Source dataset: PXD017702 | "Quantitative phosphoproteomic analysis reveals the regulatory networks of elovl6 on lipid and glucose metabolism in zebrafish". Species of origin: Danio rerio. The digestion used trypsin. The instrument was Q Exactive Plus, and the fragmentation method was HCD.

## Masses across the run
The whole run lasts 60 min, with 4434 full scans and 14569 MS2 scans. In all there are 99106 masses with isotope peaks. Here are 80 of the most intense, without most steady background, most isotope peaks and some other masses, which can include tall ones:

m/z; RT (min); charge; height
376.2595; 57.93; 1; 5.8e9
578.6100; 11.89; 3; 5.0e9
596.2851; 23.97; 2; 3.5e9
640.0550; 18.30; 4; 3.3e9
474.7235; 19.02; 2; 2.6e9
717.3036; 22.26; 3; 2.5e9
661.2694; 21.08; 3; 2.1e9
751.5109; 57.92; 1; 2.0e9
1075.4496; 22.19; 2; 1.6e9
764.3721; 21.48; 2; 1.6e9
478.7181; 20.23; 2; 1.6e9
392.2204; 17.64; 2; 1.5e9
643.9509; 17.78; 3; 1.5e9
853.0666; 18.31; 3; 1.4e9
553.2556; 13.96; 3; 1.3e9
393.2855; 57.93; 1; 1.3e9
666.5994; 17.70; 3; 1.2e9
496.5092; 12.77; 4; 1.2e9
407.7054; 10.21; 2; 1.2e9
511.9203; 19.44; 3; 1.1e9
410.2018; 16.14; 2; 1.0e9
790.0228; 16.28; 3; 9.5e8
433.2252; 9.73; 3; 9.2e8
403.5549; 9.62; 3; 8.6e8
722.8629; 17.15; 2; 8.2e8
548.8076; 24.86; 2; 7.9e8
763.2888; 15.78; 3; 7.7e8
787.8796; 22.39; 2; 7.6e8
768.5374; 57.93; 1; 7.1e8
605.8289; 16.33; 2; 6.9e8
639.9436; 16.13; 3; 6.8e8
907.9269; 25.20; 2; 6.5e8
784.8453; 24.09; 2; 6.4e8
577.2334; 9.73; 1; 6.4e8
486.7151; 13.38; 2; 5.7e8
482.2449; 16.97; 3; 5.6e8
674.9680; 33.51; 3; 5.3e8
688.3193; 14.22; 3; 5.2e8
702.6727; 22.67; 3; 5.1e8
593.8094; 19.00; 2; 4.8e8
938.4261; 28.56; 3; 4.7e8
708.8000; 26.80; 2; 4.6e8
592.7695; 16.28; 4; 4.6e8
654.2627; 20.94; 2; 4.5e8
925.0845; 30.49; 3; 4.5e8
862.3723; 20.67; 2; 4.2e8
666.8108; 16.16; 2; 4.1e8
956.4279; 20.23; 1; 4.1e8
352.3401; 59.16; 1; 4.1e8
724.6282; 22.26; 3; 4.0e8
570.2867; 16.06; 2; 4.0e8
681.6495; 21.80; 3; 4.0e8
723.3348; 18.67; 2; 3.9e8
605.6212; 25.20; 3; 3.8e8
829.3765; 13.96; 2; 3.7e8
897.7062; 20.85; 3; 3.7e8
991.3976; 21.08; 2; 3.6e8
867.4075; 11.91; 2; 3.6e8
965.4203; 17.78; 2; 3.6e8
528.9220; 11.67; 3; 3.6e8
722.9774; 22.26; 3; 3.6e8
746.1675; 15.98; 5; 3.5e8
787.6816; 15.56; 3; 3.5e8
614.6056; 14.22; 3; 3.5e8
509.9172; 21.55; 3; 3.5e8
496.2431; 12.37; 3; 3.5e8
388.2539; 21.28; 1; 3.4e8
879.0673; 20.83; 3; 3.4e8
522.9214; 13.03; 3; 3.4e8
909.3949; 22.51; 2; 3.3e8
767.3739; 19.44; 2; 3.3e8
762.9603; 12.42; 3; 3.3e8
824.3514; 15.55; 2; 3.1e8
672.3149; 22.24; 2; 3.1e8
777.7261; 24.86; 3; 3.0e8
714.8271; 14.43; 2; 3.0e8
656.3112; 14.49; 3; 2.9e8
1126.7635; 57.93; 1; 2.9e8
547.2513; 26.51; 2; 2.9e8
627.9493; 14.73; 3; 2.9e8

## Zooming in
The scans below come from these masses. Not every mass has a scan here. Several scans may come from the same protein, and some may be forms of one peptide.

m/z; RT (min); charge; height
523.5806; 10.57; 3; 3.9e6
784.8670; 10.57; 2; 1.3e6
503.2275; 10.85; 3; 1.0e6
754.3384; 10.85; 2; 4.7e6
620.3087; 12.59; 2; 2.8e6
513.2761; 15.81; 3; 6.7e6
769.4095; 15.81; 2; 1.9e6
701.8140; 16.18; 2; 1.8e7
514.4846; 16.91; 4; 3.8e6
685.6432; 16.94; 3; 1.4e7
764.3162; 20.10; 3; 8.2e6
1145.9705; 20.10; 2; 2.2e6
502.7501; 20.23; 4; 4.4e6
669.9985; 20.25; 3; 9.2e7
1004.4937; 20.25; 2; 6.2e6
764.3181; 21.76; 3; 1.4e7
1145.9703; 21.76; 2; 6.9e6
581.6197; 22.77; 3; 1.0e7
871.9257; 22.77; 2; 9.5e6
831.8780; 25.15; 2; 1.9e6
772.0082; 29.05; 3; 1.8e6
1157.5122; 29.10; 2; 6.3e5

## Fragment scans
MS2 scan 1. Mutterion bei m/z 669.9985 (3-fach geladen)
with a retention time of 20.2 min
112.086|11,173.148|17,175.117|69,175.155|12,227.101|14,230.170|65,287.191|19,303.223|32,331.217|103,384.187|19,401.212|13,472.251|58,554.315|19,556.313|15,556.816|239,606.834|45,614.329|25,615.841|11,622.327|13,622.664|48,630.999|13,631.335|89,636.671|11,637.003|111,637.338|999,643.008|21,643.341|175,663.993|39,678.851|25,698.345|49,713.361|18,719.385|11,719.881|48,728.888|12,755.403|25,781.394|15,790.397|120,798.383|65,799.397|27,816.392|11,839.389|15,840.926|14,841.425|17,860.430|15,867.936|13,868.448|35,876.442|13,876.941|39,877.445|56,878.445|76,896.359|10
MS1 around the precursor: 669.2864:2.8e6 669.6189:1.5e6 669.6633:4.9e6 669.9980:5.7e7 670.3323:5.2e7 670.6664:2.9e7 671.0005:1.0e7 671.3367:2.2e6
Annotated peaks: R-NH3 immonium at 112.09, y_1 at 175.12, PE internal at 227.10, tag ion at 230.17, a_1 at 303.22, b_1 at 331.22, y_3-NH3 at 384.19, y_3 at 401.21, y_4 at 472.25, b_4-H3PO4 at 554.32, y_8++ at 556.82, b_8-H3PO4++ at 606.83, y_9++ at 614.33, prec-H3PO4+++ at 637.34, prec-H2O+++ at 663.99, y_10++ at 678.85, y_6 at 698.35, y_11-H3PO4++ at 713.36, b_10-H3PO4++ at 719.88, b_11-H3PO4++ at 755.40, y_13-H3PO4++ at 790.40, b_6-H3PO4 at 798.38, y_13++ at 839.39, b_13-H3PO4++ at 868.45, b_6 at 896.36
ID: (+229.16)-TPGS(+79.97)EDGK(+229.16)PEAPER - confident

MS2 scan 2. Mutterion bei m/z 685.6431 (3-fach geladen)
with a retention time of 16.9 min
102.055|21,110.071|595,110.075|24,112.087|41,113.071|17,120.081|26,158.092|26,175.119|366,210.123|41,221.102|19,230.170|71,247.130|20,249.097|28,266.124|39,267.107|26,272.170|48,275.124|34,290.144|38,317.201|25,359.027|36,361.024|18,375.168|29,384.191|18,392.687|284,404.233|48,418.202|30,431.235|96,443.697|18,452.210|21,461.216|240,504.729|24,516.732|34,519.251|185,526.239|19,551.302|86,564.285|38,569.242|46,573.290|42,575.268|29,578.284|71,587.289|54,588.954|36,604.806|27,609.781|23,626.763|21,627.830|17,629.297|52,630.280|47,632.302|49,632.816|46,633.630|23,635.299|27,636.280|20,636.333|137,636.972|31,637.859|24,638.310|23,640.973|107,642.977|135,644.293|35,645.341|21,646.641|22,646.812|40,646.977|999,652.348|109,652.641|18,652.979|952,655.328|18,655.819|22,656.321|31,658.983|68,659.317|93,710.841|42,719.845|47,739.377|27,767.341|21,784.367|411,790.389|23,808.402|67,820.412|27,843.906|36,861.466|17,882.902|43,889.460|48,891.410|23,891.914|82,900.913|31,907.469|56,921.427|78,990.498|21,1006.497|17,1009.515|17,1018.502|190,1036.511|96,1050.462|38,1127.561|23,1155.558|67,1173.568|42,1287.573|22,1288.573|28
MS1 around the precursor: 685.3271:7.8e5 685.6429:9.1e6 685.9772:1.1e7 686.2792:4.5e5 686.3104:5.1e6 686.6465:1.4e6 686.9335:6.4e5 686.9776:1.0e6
Annotated peaks: E immonium at 102.06, H immonium at 110.07, R-NH3 immonium at 112.09, F immonium at 120.08, y_1-NH3 at 158.09, y_1 at 175.12, tag ion at 230.17, HH-CO internal at 247.13, EH-H2O internal at 249.10, HQ internal at 266.12, EH internal at 267.11, HH internal at 275.12, y_2 at 290.14, b_1 at 317.20, y_6++ at 392.69, b_2 at 404.23, y_3 at 418.20, y_7-H2O++ at 452.21, y_7++ at 461.22, y_8-H2O++ at 516.73, y_4 at 519.25, b_3 at 551.30, y_9++ at 575.27, b_9-H3PO4++ at 587.29, y_10-H3PO4++ at 609.78, y_5-H2O at 629.30, y_5-NH3 at 630.28, b_9++ at 636.28, b_4 at 652.35, prec-H3PO4+++ at 652.98, b_10-H3PO4++ at 655.82, b_10-H3PO4++ 13C at 656.32, b_11-H3PO4++ at 719.85, b_5 at 739.38, y_6-NH3 at 767.34, y_6 at 784.37, b_6-H3PO4 at 808.40, b_14-H3PO4++ at 891.91, b_7-H3PO4 at 907.47, y_7 at 921.43, b_8-H3PO4 at 1036.51, y_8 at 1050.46, b_9-H3PO4 at 1173.57
ID: (+229.16)-SSFTSS(+79.97)VEHHQTQDR - confident

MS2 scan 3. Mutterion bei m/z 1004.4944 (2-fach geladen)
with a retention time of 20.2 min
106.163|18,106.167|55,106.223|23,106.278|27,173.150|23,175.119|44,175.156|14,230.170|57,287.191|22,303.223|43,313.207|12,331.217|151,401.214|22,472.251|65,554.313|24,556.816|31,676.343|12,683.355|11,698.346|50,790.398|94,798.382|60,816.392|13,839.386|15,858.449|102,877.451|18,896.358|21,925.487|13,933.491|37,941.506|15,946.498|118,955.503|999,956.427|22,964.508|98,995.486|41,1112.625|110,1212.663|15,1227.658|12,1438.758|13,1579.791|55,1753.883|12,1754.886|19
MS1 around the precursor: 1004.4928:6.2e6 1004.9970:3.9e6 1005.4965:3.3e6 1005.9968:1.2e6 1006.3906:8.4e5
The same neutral mass as scan 1, in a different charge state and at about the same time. Recurring here: that scan's b_1, b_6, y_1, y_3, y_4, y_6, y_8++ and y_13++.
Annotated peaks: y_1 at 175.12, tag ion at 230.17, a_1 at 303.22, b_1 at 331.22, y_3 at 401.21, y_4 at 472.25, b_4-H3PO4 at 554.31, y_8++ at 556.82, b_5-H3PO4 at 683.36, y_6 at 698.35, y_13-H3PO4++ at 790.40, b_6-H3PO4 at 798.38, y_13++ at 839.39, b_6 at 896.36, prec-H3PO4++ at 955.50, prec-H2O++ at 995.49, y_8 at 1112.63, b_8-H3PO4 at 1212.66, y_9 at 1227.66, b_10-H3PO4 at 1438.76, y_13-H3PO4 at 1579.79
ID: (+229.16)-TPGS(+79.97)EDGK(+229.16)PEAPER - confident

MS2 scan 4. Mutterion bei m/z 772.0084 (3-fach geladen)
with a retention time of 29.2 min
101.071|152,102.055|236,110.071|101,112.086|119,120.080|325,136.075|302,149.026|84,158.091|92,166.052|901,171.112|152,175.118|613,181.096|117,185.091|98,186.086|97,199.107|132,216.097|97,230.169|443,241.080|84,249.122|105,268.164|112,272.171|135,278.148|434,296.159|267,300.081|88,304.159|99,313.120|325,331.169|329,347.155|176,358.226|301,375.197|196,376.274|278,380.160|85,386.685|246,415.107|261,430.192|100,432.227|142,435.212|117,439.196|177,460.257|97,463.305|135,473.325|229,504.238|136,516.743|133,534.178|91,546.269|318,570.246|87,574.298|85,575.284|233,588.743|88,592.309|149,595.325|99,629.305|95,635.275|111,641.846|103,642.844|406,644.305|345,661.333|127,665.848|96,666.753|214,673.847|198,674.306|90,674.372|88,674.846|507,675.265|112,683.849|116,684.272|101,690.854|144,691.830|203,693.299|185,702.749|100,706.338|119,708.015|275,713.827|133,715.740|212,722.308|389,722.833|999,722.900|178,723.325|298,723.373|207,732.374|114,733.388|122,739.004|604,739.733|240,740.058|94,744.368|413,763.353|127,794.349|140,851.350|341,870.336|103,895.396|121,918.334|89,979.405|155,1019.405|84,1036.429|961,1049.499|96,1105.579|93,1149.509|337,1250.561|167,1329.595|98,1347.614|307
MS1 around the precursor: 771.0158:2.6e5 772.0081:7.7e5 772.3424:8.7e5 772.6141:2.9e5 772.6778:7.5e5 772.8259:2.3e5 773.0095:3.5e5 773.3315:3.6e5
Annotated peaks: Q immonium at 101.07, E immonium at 102.06, R-NH3 immonium at 112.09, y_1-NH3 at 158.09, y_1 at 175.12, tag ion at 230.17, PPT-H2O internal at 278.15, PPT internal at 296.16, y_2 at 304.16, y_3 at 375.20, b_2 at 460.26, y_4 at 504.24, b_3 at 575.28, y_5 at 635.28, b_4-H3PO4 at 644.31, y_12++ at 674.31, y_13-H2O++ at 713.83, y_6 at 722.31, y_13++ at 722.83, y_7 at 851.35, b_5 at 870.34, y_8 at 979.41, y_9-NH3 at 1019.41, y_9 at 1036.43, y_10 at 1149.51, y_11 at 1250.56, y_12-H2O at 1329.60, y_12 at 1347.61
ID: (+229.16)-TEDS(+79.97)QPPTLGQESMEAER - confident

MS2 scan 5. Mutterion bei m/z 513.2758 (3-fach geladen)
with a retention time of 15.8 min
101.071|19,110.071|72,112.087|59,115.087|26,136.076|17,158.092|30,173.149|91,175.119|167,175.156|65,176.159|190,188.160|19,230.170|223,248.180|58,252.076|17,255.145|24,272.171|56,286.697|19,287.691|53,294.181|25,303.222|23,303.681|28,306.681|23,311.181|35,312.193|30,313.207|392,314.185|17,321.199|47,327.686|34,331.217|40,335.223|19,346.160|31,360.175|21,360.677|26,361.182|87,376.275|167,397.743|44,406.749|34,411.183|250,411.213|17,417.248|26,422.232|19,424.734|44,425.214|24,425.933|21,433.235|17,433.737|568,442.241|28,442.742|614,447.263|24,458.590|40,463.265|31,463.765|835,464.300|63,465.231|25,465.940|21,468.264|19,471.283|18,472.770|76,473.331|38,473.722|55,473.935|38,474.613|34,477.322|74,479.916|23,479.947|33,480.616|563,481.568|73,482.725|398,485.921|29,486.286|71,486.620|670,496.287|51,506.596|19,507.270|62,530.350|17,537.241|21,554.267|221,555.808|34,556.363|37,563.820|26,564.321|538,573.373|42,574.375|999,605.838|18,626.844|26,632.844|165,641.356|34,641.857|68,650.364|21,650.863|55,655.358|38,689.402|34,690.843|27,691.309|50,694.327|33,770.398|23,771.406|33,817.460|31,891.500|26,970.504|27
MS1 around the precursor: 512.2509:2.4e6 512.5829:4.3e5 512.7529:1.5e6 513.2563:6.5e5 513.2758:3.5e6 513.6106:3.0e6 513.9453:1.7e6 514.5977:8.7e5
Annotated peaks: Q immonium at 101.07, R-NH3 immonium at 112.09, tag ion at 230.17, y_3++ at 287.69, PGR internal at 311.18, b_4-H3PO4++ at 312.19, b_4++ at 361.18, y_1 at 376.28, b_1 at 411.18, b_5++ at 425.21, b_6-H3PO4++ at 433.74, b_6-H2O++ at 473.72, y_2 at 477.32, prec-H3PO4+++ at 480.62, b_6++ at 482.73, prec-H2O+++ at 507.27, PGRQD internal at 554.27, y_8-NH3++ at 555.81, y_3-H2O at 556.36, y_8++ at 564.32, y_3 at 574.38, y_4 at 689.40, y_5 at 817.46
ID: (+229.16)-T(+79.97)PGRQDPTK(+229.16) - confident

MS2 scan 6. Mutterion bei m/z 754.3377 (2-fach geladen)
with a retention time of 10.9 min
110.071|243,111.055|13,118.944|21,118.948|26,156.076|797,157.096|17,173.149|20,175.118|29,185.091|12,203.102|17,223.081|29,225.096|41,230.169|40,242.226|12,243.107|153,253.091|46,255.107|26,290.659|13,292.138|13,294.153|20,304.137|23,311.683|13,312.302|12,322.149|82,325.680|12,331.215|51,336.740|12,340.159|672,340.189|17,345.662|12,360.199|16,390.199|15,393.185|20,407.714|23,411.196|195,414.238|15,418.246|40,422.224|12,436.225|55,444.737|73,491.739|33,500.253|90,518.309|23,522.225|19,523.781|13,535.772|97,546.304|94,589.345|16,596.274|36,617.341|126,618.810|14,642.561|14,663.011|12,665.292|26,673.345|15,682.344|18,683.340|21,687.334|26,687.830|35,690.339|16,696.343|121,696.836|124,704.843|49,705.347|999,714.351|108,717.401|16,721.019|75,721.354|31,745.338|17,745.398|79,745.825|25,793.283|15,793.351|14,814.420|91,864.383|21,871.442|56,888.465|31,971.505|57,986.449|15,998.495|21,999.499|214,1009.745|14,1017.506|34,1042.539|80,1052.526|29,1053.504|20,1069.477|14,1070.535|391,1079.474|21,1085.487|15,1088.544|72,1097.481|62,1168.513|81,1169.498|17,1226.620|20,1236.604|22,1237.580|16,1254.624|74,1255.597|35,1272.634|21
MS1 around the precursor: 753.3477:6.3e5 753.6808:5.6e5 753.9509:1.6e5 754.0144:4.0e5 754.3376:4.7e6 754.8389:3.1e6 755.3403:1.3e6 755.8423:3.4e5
Annotated peaks: H immonium at 110.07, y_1 at 156.08, PS-CO internal at 157.10, PS internal at 185.09, y_2-H2O at 225.10, tag ion at 230.17, y_2 at 243.11, y_3-H2O at 322.15, b_1 at 331.22, y_3 at 340.16, y_4-H2O at 393.19, y_4 at 411.20, b_2 at 418.25, a_3 at 518.31, y_5-NH3 at 522.23, b_3 at 546.30, a_4 at 589.35, y_6 at 596.27, b_4 at 617.34, y_7-H3PO4 at 665.29, prec-H3PO4++ at 705.35, a_5 at 717.40, b_5 at 745.40, prec-NH3++ at 745.83, y_8-H3PO4 at 793.35, b_6-H3PO4 at 814.42, y_9-H3PO4 at 864.38, b_7-H3PO4 at 871.44, b_8-H3PO4 at 999.50, a_8 at 1069.48, b_9-H3PO4 at 1070.54, b_8-H2O at 1079.47, b_8 at 1097.48, b_9 at 1168.51, b_11-H3PO4 at 1254.62
ID: (+229.16)-TSQAQS(+79.97)GQAPSH - confident

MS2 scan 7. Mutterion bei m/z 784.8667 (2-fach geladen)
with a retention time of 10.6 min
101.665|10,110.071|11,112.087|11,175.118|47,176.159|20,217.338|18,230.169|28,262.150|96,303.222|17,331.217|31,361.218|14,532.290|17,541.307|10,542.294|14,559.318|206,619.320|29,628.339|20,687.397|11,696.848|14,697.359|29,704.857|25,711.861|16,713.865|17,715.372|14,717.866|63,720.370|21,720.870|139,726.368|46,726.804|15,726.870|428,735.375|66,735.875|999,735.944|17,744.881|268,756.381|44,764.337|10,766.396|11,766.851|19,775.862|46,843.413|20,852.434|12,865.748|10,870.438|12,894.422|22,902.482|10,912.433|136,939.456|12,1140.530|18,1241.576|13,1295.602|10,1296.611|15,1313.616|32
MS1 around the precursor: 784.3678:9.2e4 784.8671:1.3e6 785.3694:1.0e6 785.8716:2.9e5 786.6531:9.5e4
Annotated peaks: H immonium at 110.07, R-NH3 immonium at 112.09, y_1 at 175.12, tag ion at 230.17, y_2 at 262.15, a_1 at 303.22, b_1 at 331.22, y_3 at 361.22, b_3 at 532.29, y_5-H2O at 541.31, y_5-NH3 at 542.29, y_5 at 559.32, b_4 at 619.32, y_6-H3PO4 at 628.34, y_7-H3PO4 at 715.37, prec-H3PO4++ at 735.88, b_5 at 756.38, prec-H2O++ at 775.86, b_6 at 843.41, y_8-H3PO4 at 852.43, b_7-H3PO4 at 912.43, y_9-H3PO4 at 939.46, y_11-H3PO4 at 1140.53
ID: (+229.16)-TSNSHSS(+79.97)PTVSR - confident

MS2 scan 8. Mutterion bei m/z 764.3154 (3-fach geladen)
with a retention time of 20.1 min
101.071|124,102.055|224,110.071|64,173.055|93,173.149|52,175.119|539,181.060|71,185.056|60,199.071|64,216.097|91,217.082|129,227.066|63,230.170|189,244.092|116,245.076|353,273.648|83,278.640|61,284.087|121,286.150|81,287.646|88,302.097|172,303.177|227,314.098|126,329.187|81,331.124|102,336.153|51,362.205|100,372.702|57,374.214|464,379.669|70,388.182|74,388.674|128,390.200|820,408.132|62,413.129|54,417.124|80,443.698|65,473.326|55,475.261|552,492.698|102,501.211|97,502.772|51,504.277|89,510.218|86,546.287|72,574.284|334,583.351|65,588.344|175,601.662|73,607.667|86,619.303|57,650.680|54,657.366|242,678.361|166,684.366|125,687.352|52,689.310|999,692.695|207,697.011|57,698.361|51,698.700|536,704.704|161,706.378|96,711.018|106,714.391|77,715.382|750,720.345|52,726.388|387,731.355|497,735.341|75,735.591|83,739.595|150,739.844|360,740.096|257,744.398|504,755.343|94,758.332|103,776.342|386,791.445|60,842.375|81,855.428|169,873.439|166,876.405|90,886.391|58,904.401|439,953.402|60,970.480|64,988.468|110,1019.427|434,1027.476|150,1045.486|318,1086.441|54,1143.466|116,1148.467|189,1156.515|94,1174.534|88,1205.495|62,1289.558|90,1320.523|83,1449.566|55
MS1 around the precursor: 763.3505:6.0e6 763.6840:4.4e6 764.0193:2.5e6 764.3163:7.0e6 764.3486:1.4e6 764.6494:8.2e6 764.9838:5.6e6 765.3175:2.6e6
Annotated peaks: Q immonium at 101.07, E immonium at 102.06, GD internal at 173.06, y_1 at 175.12, ES-H2O internal at 199.07, SQ internal at 216.10, ES internal at 217.08, DE-H2O internal at 227.07, tag ion at 230.17, QD internal at 244.09, DE internal at 245.08, DEG-H2O internal at 284.09, y_2-NH3 at 286.15, DEG internal at 302.10, y_2 at 303.18, y_6-H3PO4++ at 329.19, DSQ internal at 331.12, a_1 at 362.21, y_7-H3PO4++ at 372.70, y_3 at 374.21, b_1 at 390.20, DEGD internal at 417.12, y_4 at 475.26, a_3 at 546.29, b_3 at 574.28, y_5 at 588.34, y_6-H3PO4 at 657.37, b_4 at 689.31, y_7-H3PO4 at 744.40, y_6 at 755.34, b_5-H2O at 758.33, b_5 at 776.34, y_7 at 842.38, y_8-H3PO4 at 873.44, a_6 at 876.41, b_6-H2O at 886.39, b_6 at 904.40, y_8-H2O at 953.40, y_9-H3PO4 at 988.47, b_7 at 1019.43, y_10-H3PO4 at 1045.49, y_9 at 1086.44, y_10 at 1143.47, b_8 at 1148.47, y_11-H3PO4 at 1174.53, b_9 at 1205.50, y_12-H3PO4 at 1289.56, b_10 at 1320.52, b_11 at 1449.57
ID: (+229.16)-C(+57.02)PSDSQDEGDESS(+79.97)LTAQR - confident

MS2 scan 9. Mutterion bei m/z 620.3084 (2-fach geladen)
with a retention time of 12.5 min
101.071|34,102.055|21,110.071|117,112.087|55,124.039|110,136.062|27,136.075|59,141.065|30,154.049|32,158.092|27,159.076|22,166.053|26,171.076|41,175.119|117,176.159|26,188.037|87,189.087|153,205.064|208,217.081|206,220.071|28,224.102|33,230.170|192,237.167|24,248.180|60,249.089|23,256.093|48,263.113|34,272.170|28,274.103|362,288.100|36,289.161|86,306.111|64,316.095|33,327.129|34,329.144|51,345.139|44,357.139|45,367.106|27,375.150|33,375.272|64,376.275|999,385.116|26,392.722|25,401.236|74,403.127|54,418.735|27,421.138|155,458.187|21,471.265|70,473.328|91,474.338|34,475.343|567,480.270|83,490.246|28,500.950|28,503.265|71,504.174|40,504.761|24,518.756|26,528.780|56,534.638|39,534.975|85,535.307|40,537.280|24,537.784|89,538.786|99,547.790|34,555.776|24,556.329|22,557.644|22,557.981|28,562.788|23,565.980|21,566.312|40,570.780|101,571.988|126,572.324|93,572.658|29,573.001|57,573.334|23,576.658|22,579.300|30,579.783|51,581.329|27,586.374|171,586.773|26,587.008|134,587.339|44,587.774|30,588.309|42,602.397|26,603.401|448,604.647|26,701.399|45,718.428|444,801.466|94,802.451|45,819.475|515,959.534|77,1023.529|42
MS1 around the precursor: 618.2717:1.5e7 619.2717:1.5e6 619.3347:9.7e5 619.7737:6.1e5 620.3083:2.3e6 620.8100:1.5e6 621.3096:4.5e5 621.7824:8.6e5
Annotated peaks: Q immonium at 101.07, E immonium at 102.06, a_2 at 189.09, GM(+15.99) internal at 205.06, b_2 at 217.08, tag ion at 230.17, M(+15.99)T internal at 249.09, b_3-H2O at 256.09, b_3 at 274.10, GM(+15.99)T-H2O internal at 288.10, GM(+15.99)T internal at 306.11, TDQ-H2O internal at 327.13, TDQ internal at 345.14, b_4-CH4SO at 357.14, y_1 at 376.28, y_5-H2O++ at 401.24, b_4-H2O at 403.13, b_4 at 421.14, b_5-CH4SO at 458.19, y_2 at 475.34, y_7-H2O++ at 503.27, b_5-H2O at 504.17, y_3-NH3 at 586.37, prec-CH4SO++ at 588.31, y_3 at 603.40, y_4-NH3 at 701.40, y_4 at 718.43, y_5-H2O at 801.47, y_5-NH3 at 802.45, y_5 at 819.48, y_7-CH4SO at 959.53, y_7 at 1023.53
ID: SEGM(+15.99)TDQVK(+229.16) - confident

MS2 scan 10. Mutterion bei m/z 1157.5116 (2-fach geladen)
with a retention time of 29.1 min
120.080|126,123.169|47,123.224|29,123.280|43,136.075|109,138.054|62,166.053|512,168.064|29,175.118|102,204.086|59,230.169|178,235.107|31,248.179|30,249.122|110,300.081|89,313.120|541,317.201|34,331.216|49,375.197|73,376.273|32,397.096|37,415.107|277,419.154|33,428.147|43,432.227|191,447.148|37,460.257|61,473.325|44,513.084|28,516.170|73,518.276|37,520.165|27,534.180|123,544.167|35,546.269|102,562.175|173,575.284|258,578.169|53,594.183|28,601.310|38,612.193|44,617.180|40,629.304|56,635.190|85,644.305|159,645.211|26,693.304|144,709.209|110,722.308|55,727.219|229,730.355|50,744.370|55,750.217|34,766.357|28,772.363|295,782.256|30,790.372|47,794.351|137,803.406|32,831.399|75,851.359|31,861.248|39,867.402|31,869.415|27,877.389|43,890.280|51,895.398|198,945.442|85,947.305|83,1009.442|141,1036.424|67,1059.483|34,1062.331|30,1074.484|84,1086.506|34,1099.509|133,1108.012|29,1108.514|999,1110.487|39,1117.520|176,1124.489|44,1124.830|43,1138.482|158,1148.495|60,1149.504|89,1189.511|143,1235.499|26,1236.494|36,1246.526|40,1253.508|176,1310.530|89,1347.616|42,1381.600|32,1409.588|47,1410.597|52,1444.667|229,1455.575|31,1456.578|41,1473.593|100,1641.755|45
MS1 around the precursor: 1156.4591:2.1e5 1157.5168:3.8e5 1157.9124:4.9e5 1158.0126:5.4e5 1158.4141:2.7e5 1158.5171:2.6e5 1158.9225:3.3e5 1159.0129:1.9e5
The same neutral mass as scan 4, in a different charge state and at about the same time. Recurring here: that scan's b_3, y_1, y_3, y_6, y_7, y_9, y_10 and y_12.
Annotated peaks: y_1 at 175.12, tag ion at 230.17, b_1 at 331.22, y_3 at 375.20, SMEA internal at 419.15, b_2 at 460.26, b_3 at 575.28, b_4-H3PO4 at 644.31, y_6 at 722.31, b_5-H3PO4 at 772.36, y_7 at 851.36, b_6-H3PO4 at 869.42, y_9 at 1036.42, prec-H3PO4++ at 1108.51, prec-H2O++ at 1148.50, y_10 at 1149.50, y_12 at 1347.62, y_13 at 1444.67, y_15-H3PO4 at 1641.76
ID: (+229.16)-TEDS(+79.97)QPPTLGQESMEAER - confident

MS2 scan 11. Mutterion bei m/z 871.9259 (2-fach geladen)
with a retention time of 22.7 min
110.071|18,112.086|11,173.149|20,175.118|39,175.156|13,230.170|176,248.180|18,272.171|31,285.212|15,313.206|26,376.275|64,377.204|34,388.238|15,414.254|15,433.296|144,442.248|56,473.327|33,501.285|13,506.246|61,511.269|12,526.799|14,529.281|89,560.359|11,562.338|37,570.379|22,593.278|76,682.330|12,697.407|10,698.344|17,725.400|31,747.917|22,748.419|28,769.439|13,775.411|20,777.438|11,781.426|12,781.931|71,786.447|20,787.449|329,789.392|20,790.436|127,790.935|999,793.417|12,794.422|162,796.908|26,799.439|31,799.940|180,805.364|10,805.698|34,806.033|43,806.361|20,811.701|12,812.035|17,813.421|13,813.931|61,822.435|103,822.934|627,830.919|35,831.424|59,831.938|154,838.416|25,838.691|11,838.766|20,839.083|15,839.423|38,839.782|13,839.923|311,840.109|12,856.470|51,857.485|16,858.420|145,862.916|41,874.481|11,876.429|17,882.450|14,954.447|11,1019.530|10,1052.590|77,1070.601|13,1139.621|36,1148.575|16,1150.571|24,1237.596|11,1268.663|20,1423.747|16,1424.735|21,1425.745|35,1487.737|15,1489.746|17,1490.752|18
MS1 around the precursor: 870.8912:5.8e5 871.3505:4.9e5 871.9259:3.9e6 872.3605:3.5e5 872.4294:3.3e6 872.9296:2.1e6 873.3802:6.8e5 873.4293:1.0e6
Annotated peaks: tag ion at 230.17, y_1 at 376.28, b_1 at 377.20, y_2 at 433.30, b_2-CH4SO at 442.25, b_2 at 506.25, y_8-H3PO4++ at 526.80, b_3-CH4SO at 529.28, y_3 at 562.34, b_3 at 593.28, b_5-CH4SO at 725.40, y_5-H2O at 769.44, y_5 at 787.45, b_5 at 789.39, prec-H3PO4++ at 822.93, prec-CH4SO++ at 839.92, y_6-H3PO4 at 856.47, b_6-H3PO4 at 858.42, prec-H2O++ at 862.92, y_6 at 954.45, y_8-H3PO4 at 1052.59, y_9-H3PO4 at 1139.62, y_8 at 1150.57, y_9 at 1237.60, y_10-H3PO4 at 1268.66
ID: (+229.16)-M(+15.99)ESPVS(+79.97)PQEGK(+229.16) - confident

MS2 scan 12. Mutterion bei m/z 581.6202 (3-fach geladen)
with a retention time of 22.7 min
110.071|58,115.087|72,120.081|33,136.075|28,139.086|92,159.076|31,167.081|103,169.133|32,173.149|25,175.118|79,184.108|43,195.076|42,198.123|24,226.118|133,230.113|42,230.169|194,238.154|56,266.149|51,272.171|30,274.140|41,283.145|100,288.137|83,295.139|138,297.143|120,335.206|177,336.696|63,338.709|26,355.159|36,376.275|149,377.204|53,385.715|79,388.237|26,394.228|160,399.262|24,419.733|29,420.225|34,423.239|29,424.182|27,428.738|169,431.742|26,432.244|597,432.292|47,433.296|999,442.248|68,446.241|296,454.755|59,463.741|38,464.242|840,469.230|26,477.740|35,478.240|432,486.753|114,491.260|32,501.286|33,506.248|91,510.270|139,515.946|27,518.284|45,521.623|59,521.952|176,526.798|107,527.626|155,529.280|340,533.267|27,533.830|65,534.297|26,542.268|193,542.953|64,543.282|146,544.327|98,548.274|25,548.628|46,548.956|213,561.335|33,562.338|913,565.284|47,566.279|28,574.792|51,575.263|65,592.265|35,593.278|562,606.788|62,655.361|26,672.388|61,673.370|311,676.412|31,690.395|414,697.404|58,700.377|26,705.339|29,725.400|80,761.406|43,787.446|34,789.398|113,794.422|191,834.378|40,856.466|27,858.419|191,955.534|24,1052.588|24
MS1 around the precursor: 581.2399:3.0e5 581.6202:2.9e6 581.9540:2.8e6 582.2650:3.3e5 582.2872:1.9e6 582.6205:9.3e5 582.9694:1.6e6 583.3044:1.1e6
The same neutral mass as scan 11, in a different charge state and at about the same time. Shared peaks include that scan's b_1, b_2, b_3, b_5, y_1, y_2, y_3 and y_5.
Annotated peaks: PQ-CO internal at 198.12, PQ internal at 226.12, tag ion at 230.17, y_4-H2O++ at 336.70, PQE internal at 355.16, y_1 at 376.28, b_1 at 377.20, y_5-NH3++ at 385.72, y_5++ at 394.23, y_6-H3PO4++ at 428.74, y_2 at 433.30, b_2-CH4SO at 442.25, b_2 at 506.25, y_8-H3PO4++ at 526.80, b_3-CH4SO at 529.28, y_3-H2O at 544.33, prec-H3PO4+++ at 548.96, y_3 at 562.34, a_3 at 565.28, b_3-H2O at 575.26, b_3 at 593.28, y_4-H2O at 672.39, y_4-NH3 at 673.37, y_4 at 690.40, b_5-CH4SO at 725.40, a_5 at 761.41, y_5 at 787.45, b_5 at 789.40, y_6-H3PO4 at 856.47, b_6-H3PO4 at 858.42, y_7-H3PO4 at 955.53, y_8-H3PO4 at 1052.59
ID: (+229.16)-M(+15.99)ESPVS(+79.97)PQEGK(+229.16) - confident

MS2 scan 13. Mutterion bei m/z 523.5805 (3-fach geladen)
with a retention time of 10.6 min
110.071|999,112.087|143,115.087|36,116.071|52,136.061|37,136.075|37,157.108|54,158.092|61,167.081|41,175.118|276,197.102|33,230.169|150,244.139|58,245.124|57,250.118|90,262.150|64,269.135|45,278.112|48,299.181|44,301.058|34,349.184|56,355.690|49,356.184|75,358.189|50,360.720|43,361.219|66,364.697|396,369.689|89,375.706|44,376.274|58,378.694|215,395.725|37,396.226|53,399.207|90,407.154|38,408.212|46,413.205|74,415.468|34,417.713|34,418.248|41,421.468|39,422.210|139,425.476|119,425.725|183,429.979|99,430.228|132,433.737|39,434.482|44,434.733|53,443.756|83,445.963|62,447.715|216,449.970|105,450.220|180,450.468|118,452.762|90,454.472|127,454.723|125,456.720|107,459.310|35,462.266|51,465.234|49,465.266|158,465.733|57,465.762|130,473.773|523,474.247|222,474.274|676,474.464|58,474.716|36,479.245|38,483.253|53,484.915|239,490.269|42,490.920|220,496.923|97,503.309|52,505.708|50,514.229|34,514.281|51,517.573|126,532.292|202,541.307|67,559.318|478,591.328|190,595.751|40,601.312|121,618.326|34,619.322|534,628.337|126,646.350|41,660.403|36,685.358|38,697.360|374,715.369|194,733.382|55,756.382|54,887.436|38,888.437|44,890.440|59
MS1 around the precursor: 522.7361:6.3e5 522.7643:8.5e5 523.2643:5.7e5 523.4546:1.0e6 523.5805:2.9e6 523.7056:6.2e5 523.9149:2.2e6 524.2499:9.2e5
The same neutral mass as scan 7, at another charge and at about the same time. The peaks in common include that scan's b_3, b_4, b_5, y_1, y_2, y_3 and y_5.
Annotated peaks: H immonium at 110.07, R-NH3 immonium at 112.09, y_1-H2O at 157.11, y_1-NH3 at 158.09, y_1 at 175.12, tag ion at 230.17, y_2-H2O at 244.14, y_2-NH3 at 245.12, y_2 at 262.15, y_7-H3PO4++ at 358.19, y_3 at 361.22, b_5-H2O++ at 369.69, b_5++ at 378.69, b_6-H2O++ at 413.21, b_2 at 418.25, b_6++ at 422.21, b_7-H3PO4++ at 456.72, y_4 at 462.27, prec-H3PO4+++ at 490.92, b_7++ at 505.71, b_3-H2O at 514.28, prec-H2O+++ at 517.57, b_3 at 532.29, y_5-H2O at 541.31, y_5 at 559.32, a_4 at 591.33, b_9-H2O++ at 595.75, b_4-H2O at 601.31, b_4 at 619.32, y_6-H3PO4 at 628.34, y_7-H3PO4 at 715.37, b_5 at 756.38
ID: (+229.16)-TSNSHSS(+79.97)PTVSR - likely; else (+229.16)-TSNSHS(+79.97)SPTVSR - unlikely

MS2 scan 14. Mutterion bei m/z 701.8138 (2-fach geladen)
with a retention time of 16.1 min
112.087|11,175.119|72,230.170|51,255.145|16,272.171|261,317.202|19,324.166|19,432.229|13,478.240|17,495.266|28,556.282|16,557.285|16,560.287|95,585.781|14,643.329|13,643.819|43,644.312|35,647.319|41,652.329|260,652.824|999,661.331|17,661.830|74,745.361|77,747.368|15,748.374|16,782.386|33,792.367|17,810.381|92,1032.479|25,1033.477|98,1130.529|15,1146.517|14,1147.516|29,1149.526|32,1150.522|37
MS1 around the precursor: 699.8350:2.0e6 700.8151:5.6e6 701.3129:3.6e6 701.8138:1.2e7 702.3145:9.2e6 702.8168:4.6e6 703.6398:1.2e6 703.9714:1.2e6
Annotated peaks: R-NH3 immonium at 112.09, y_1 at 175.12, tag ion at 230.17, y_2-NH3 at 255.15, y_2 at 272.17, b_1 at 317.20, y_5-H3PO4 at 495.27, b_3 at 560.29, b_4 at 647.32, prec-H3PO4++ at 652.82, y_7-H3PO4 at 745.36, a_5 at 782.39, b_5-H2O at 792.37, b_5 at 810.38, b_8-H3PO4 at 1033.48, b_9-H3PO4 at 1130.53
ID: (+229.16)-SQDSYPGS(+79.97)PR - confident

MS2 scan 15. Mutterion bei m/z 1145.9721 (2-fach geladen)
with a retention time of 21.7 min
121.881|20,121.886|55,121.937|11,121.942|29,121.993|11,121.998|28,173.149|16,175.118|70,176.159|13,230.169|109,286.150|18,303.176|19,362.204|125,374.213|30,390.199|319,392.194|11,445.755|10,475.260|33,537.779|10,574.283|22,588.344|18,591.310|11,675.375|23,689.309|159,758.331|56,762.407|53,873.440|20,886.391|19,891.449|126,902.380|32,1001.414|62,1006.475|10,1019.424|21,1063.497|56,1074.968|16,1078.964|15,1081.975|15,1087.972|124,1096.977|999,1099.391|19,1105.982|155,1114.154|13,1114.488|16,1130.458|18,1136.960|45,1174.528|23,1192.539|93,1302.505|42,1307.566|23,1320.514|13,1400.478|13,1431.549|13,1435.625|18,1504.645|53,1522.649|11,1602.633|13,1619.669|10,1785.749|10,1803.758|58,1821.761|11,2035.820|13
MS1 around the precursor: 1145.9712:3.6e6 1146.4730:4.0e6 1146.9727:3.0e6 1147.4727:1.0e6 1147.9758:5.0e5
Same neutral mass as scan 8, at another charge, but 2 min later. A modification may sit on another residue here, which would move the fragments between the two sites. The peaks in common include that scan's b_1, b_3, b_4, y_1, y_2, y_3, y_4 and y_5.
Annotated peaks: y_1 at 175.12, tag ion at 230.17, y_2-NH3 at 286.15, y_2 at 303.18, a_1 at 362.20, y_3 at 374.21, b_1 at 390.20, y_4 at 475.26, b_3 at 574.28, y_5 at 588.34, y_6 at 675.38, b_4 at 689.31, b_5-H3PO4 at 758.33, y_7 at 762.41, y_8-H2O at 873.44, b_6-H3PO4 at 886.39, y_8 at 891.45, y_17-H3PO4++ at 902.38, b_7-H3PO4 at 1001.41, y_9 at 1006.48, y_10 at 1063.50, prec-H3PO4++ at 1096.98, b_7 at 1099.39, b_8-H3PO4 at 1130.46, prec-H2O++ at 1136.96, y_11-H2O at 1174.53, y_11 at 1192.54, b_10-H3PO4 at 1302.51, y_12 at 1307.57, b_10 at 1400.48, b_11-H3PO4 at 1431.55, y_13 at 1435.63, y_14-H3PO4 at 1504.65, y_14 at 1602.63, y_15-H3PO4 at 1619.67, y_17-H3PO4 at 1803.76
ID: (+229.16)-C(+57.02)PSDS(+79.97)QDEGDESSLTAQR - confident

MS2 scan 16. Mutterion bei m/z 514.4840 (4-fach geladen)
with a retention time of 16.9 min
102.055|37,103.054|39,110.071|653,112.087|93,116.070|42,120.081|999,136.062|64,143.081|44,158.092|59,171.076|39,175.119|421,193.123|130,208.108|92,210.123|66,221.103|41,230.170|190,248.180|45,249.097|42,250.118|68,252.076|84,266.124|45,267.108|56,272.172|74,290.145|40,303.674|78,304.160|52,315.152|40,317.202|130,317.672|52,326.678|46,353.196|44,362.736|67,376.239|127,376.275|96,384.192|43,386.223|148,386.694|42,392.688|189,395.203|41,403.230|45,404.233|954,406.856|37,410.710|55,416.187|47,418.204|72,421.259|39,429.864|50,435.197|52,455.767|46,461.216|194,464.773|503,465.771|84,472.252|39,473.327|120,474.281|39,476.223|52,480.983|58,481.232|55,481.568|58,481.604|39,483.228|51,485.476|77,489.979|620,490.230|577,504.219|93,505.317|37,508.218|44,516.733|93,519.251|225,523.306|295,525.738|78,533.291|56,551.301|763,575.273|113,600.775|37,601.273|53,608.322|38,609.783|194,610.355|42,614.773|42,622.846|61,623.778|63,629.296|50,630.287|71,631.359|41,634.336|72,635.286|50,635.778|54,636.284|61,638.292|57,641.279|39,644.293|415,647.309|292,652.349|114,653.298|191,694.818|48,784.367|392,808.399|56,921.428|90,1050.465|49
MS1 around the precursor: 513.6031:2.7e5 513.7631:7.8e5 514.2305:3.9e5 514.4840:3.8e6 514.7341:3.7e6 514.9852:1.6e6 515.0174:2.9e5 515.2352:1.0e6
Same neutral mass as scan 2, in a different charge state and at about the same time. The peaks in common include scan 2's y_3, y_4, y_6, y_6++, y_7, y_7++, y_8 and y_9++.
Annotated peaks: E immonium at 102.06, H immonium at 110.07, R-NH3 immonium at 112.09, F immonium at 120.08, y_1-NH3 at 158.09, y_1 at 175.12, tag ion at 230.17, EH-H2O internal at 249.10, HQ internal at 266.12, EH internal at 267.11, y_2 at 290.15, y_5-H2O++ at 315.15, b_1 at 317.20, a_2 at 376.24, b_2-H2O at 386.22, y_6++ at 392.69, b_2 at 404.23, y_3 at 418.20, y_7++ at 461.22, y_8-H2O++ at 516.73, y_4 at 519.25, a_3 at 523.31, y_8++ at 525.74, b_3-H2O at 533.29, b_3 at 551.30, y_9++ at 575.27, y_10-H3PO4++ at 609.78, y_5-H2O at 629.30, y_5-NH3 at 630.29, b_4-H2O at 634.34, b_9++ at 636.28, y_5 at 647.31, b_4 at 652.35, y_11-H3PO4++ at 653.30, y_6 at 784.37, b_6-H3PO4 at 808.40, y_7 at 921.43, y_8 at 1050.47
ID: (+229.16)-SSFTSS(+79.97)VEHHQTQDR - probable; else (+229.16)-SSFTS(+79.97)SVEHHQTQDR - unlikely

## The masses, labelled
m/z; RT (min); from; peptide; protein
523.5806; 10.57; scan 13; (+229.16)-TSNSHSS(+79.97)PTVSR (site uncertain); atxn2l
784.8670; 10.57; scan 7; (+229.16)-TSNSHSS(+79.97)PTVSR; atxn2l
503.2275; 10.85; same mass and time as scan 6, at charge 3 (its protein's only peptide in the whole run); (+229.16)-TSQAQS(+79.97)GQAPSH; lman1 (rests on one peptide)
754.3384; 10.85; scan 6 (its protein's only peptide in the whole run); (+229.16)-TSQAQS(+79.97)GQAPSH; lman1 (rests on one peptide)
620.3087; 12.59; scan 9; SEGM(+15.99)TDQVK(+229.16); atxn2l
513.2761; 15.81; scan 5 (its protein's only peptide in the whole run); (+229.16)-T(+79.97)PGRQDPTK(+229.16); larp1b (rests on one peptide)
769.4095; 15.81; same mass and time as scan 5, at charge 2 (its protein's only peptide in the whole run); (+229.16)-T(+79.97)PGRQDPTK(+229.16); larp1b (rests on one peptide)
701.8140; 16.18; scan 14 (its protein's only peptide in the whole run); (+229.16)-SQDSYPGS(+79.97)PR; ranbp9 (rests on one peptide)
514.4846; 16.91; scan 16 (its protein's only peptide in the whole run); (+229.16)-SSFTSS(+79.97)VEHHQTQDR (site uncertain); lsp1a (rests on one peptide)
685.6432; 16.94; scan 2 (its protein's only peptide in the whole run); (+229.16)-SSFTSS(+79.97)VEHHQTQDR; lsp1a (rests on one peptide)
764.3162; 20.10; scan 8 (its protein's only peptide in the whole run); (+229.16)-C(+57.02)PSDSQDEGDESS(+79.97)LTAQR; pi4kaa (rests on one peptide)
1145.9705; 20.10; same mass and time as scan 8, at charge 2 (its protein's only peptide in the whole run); (+229.16)-C(+57.02)PSDSQDEGDESS(+79.97)LTAQR; pi4kaa (rests on one peptide)
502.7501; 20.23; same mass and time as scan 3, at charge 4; (+229.16)-TPGS(+79.97)EDGK(+229.16)PEAPER; atxn2l
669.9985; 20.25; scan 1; (+229.16)-TPGS(+79.97)EDGK(+229.16)PEAPER; atxn2l
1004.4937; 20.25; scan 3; (+229.16)-TPGS(+79.97)EDGK(+229.16)PEAPER; atxn2l
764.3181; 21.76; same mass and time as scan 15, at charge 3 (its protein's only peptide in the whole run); (+229.16)-C(+57.02)PSDS(+79.97)QDEGDESSLTAQR; pi4kaa (rests on one peptide)
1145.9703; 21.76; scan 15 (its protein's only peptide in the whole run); (+229.16)-C(+57.02)PSDS(+79.97)QDEGDESSLTAQR; pi4kaa (rests on one peptide)
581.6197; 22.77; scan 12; (+229.16)-M(+15.99)ESPVS(+79.97)PQEGK(+229.16); atxn2l
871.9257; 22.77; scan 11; (+229.16)-M(+15.99)ESPVS(+79.97)PQEGK(+229.16); atxn2l
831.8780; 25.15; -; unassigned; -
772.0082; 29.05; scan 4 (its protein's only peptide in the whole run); (+229.16)-TEDS(+79.97)QPPTLGQESMEAER; bcl7bb (rests on one peptide)
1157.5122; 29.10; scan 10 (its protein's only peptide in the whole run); (+229.16)-TEDS(+79.97)QPPTLGQESMEAER; bcl7bb (rests on one peptide)

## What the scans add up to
- Scans 1, 3, 7, 9, 11, 12 and 13: 4 peptides of Ataxin-2-like protein isoform X1 (atxn2l, A0A8M3AQQ2). These scans cover residues 440-451, 495-505 and 624-646 of its 998 residues.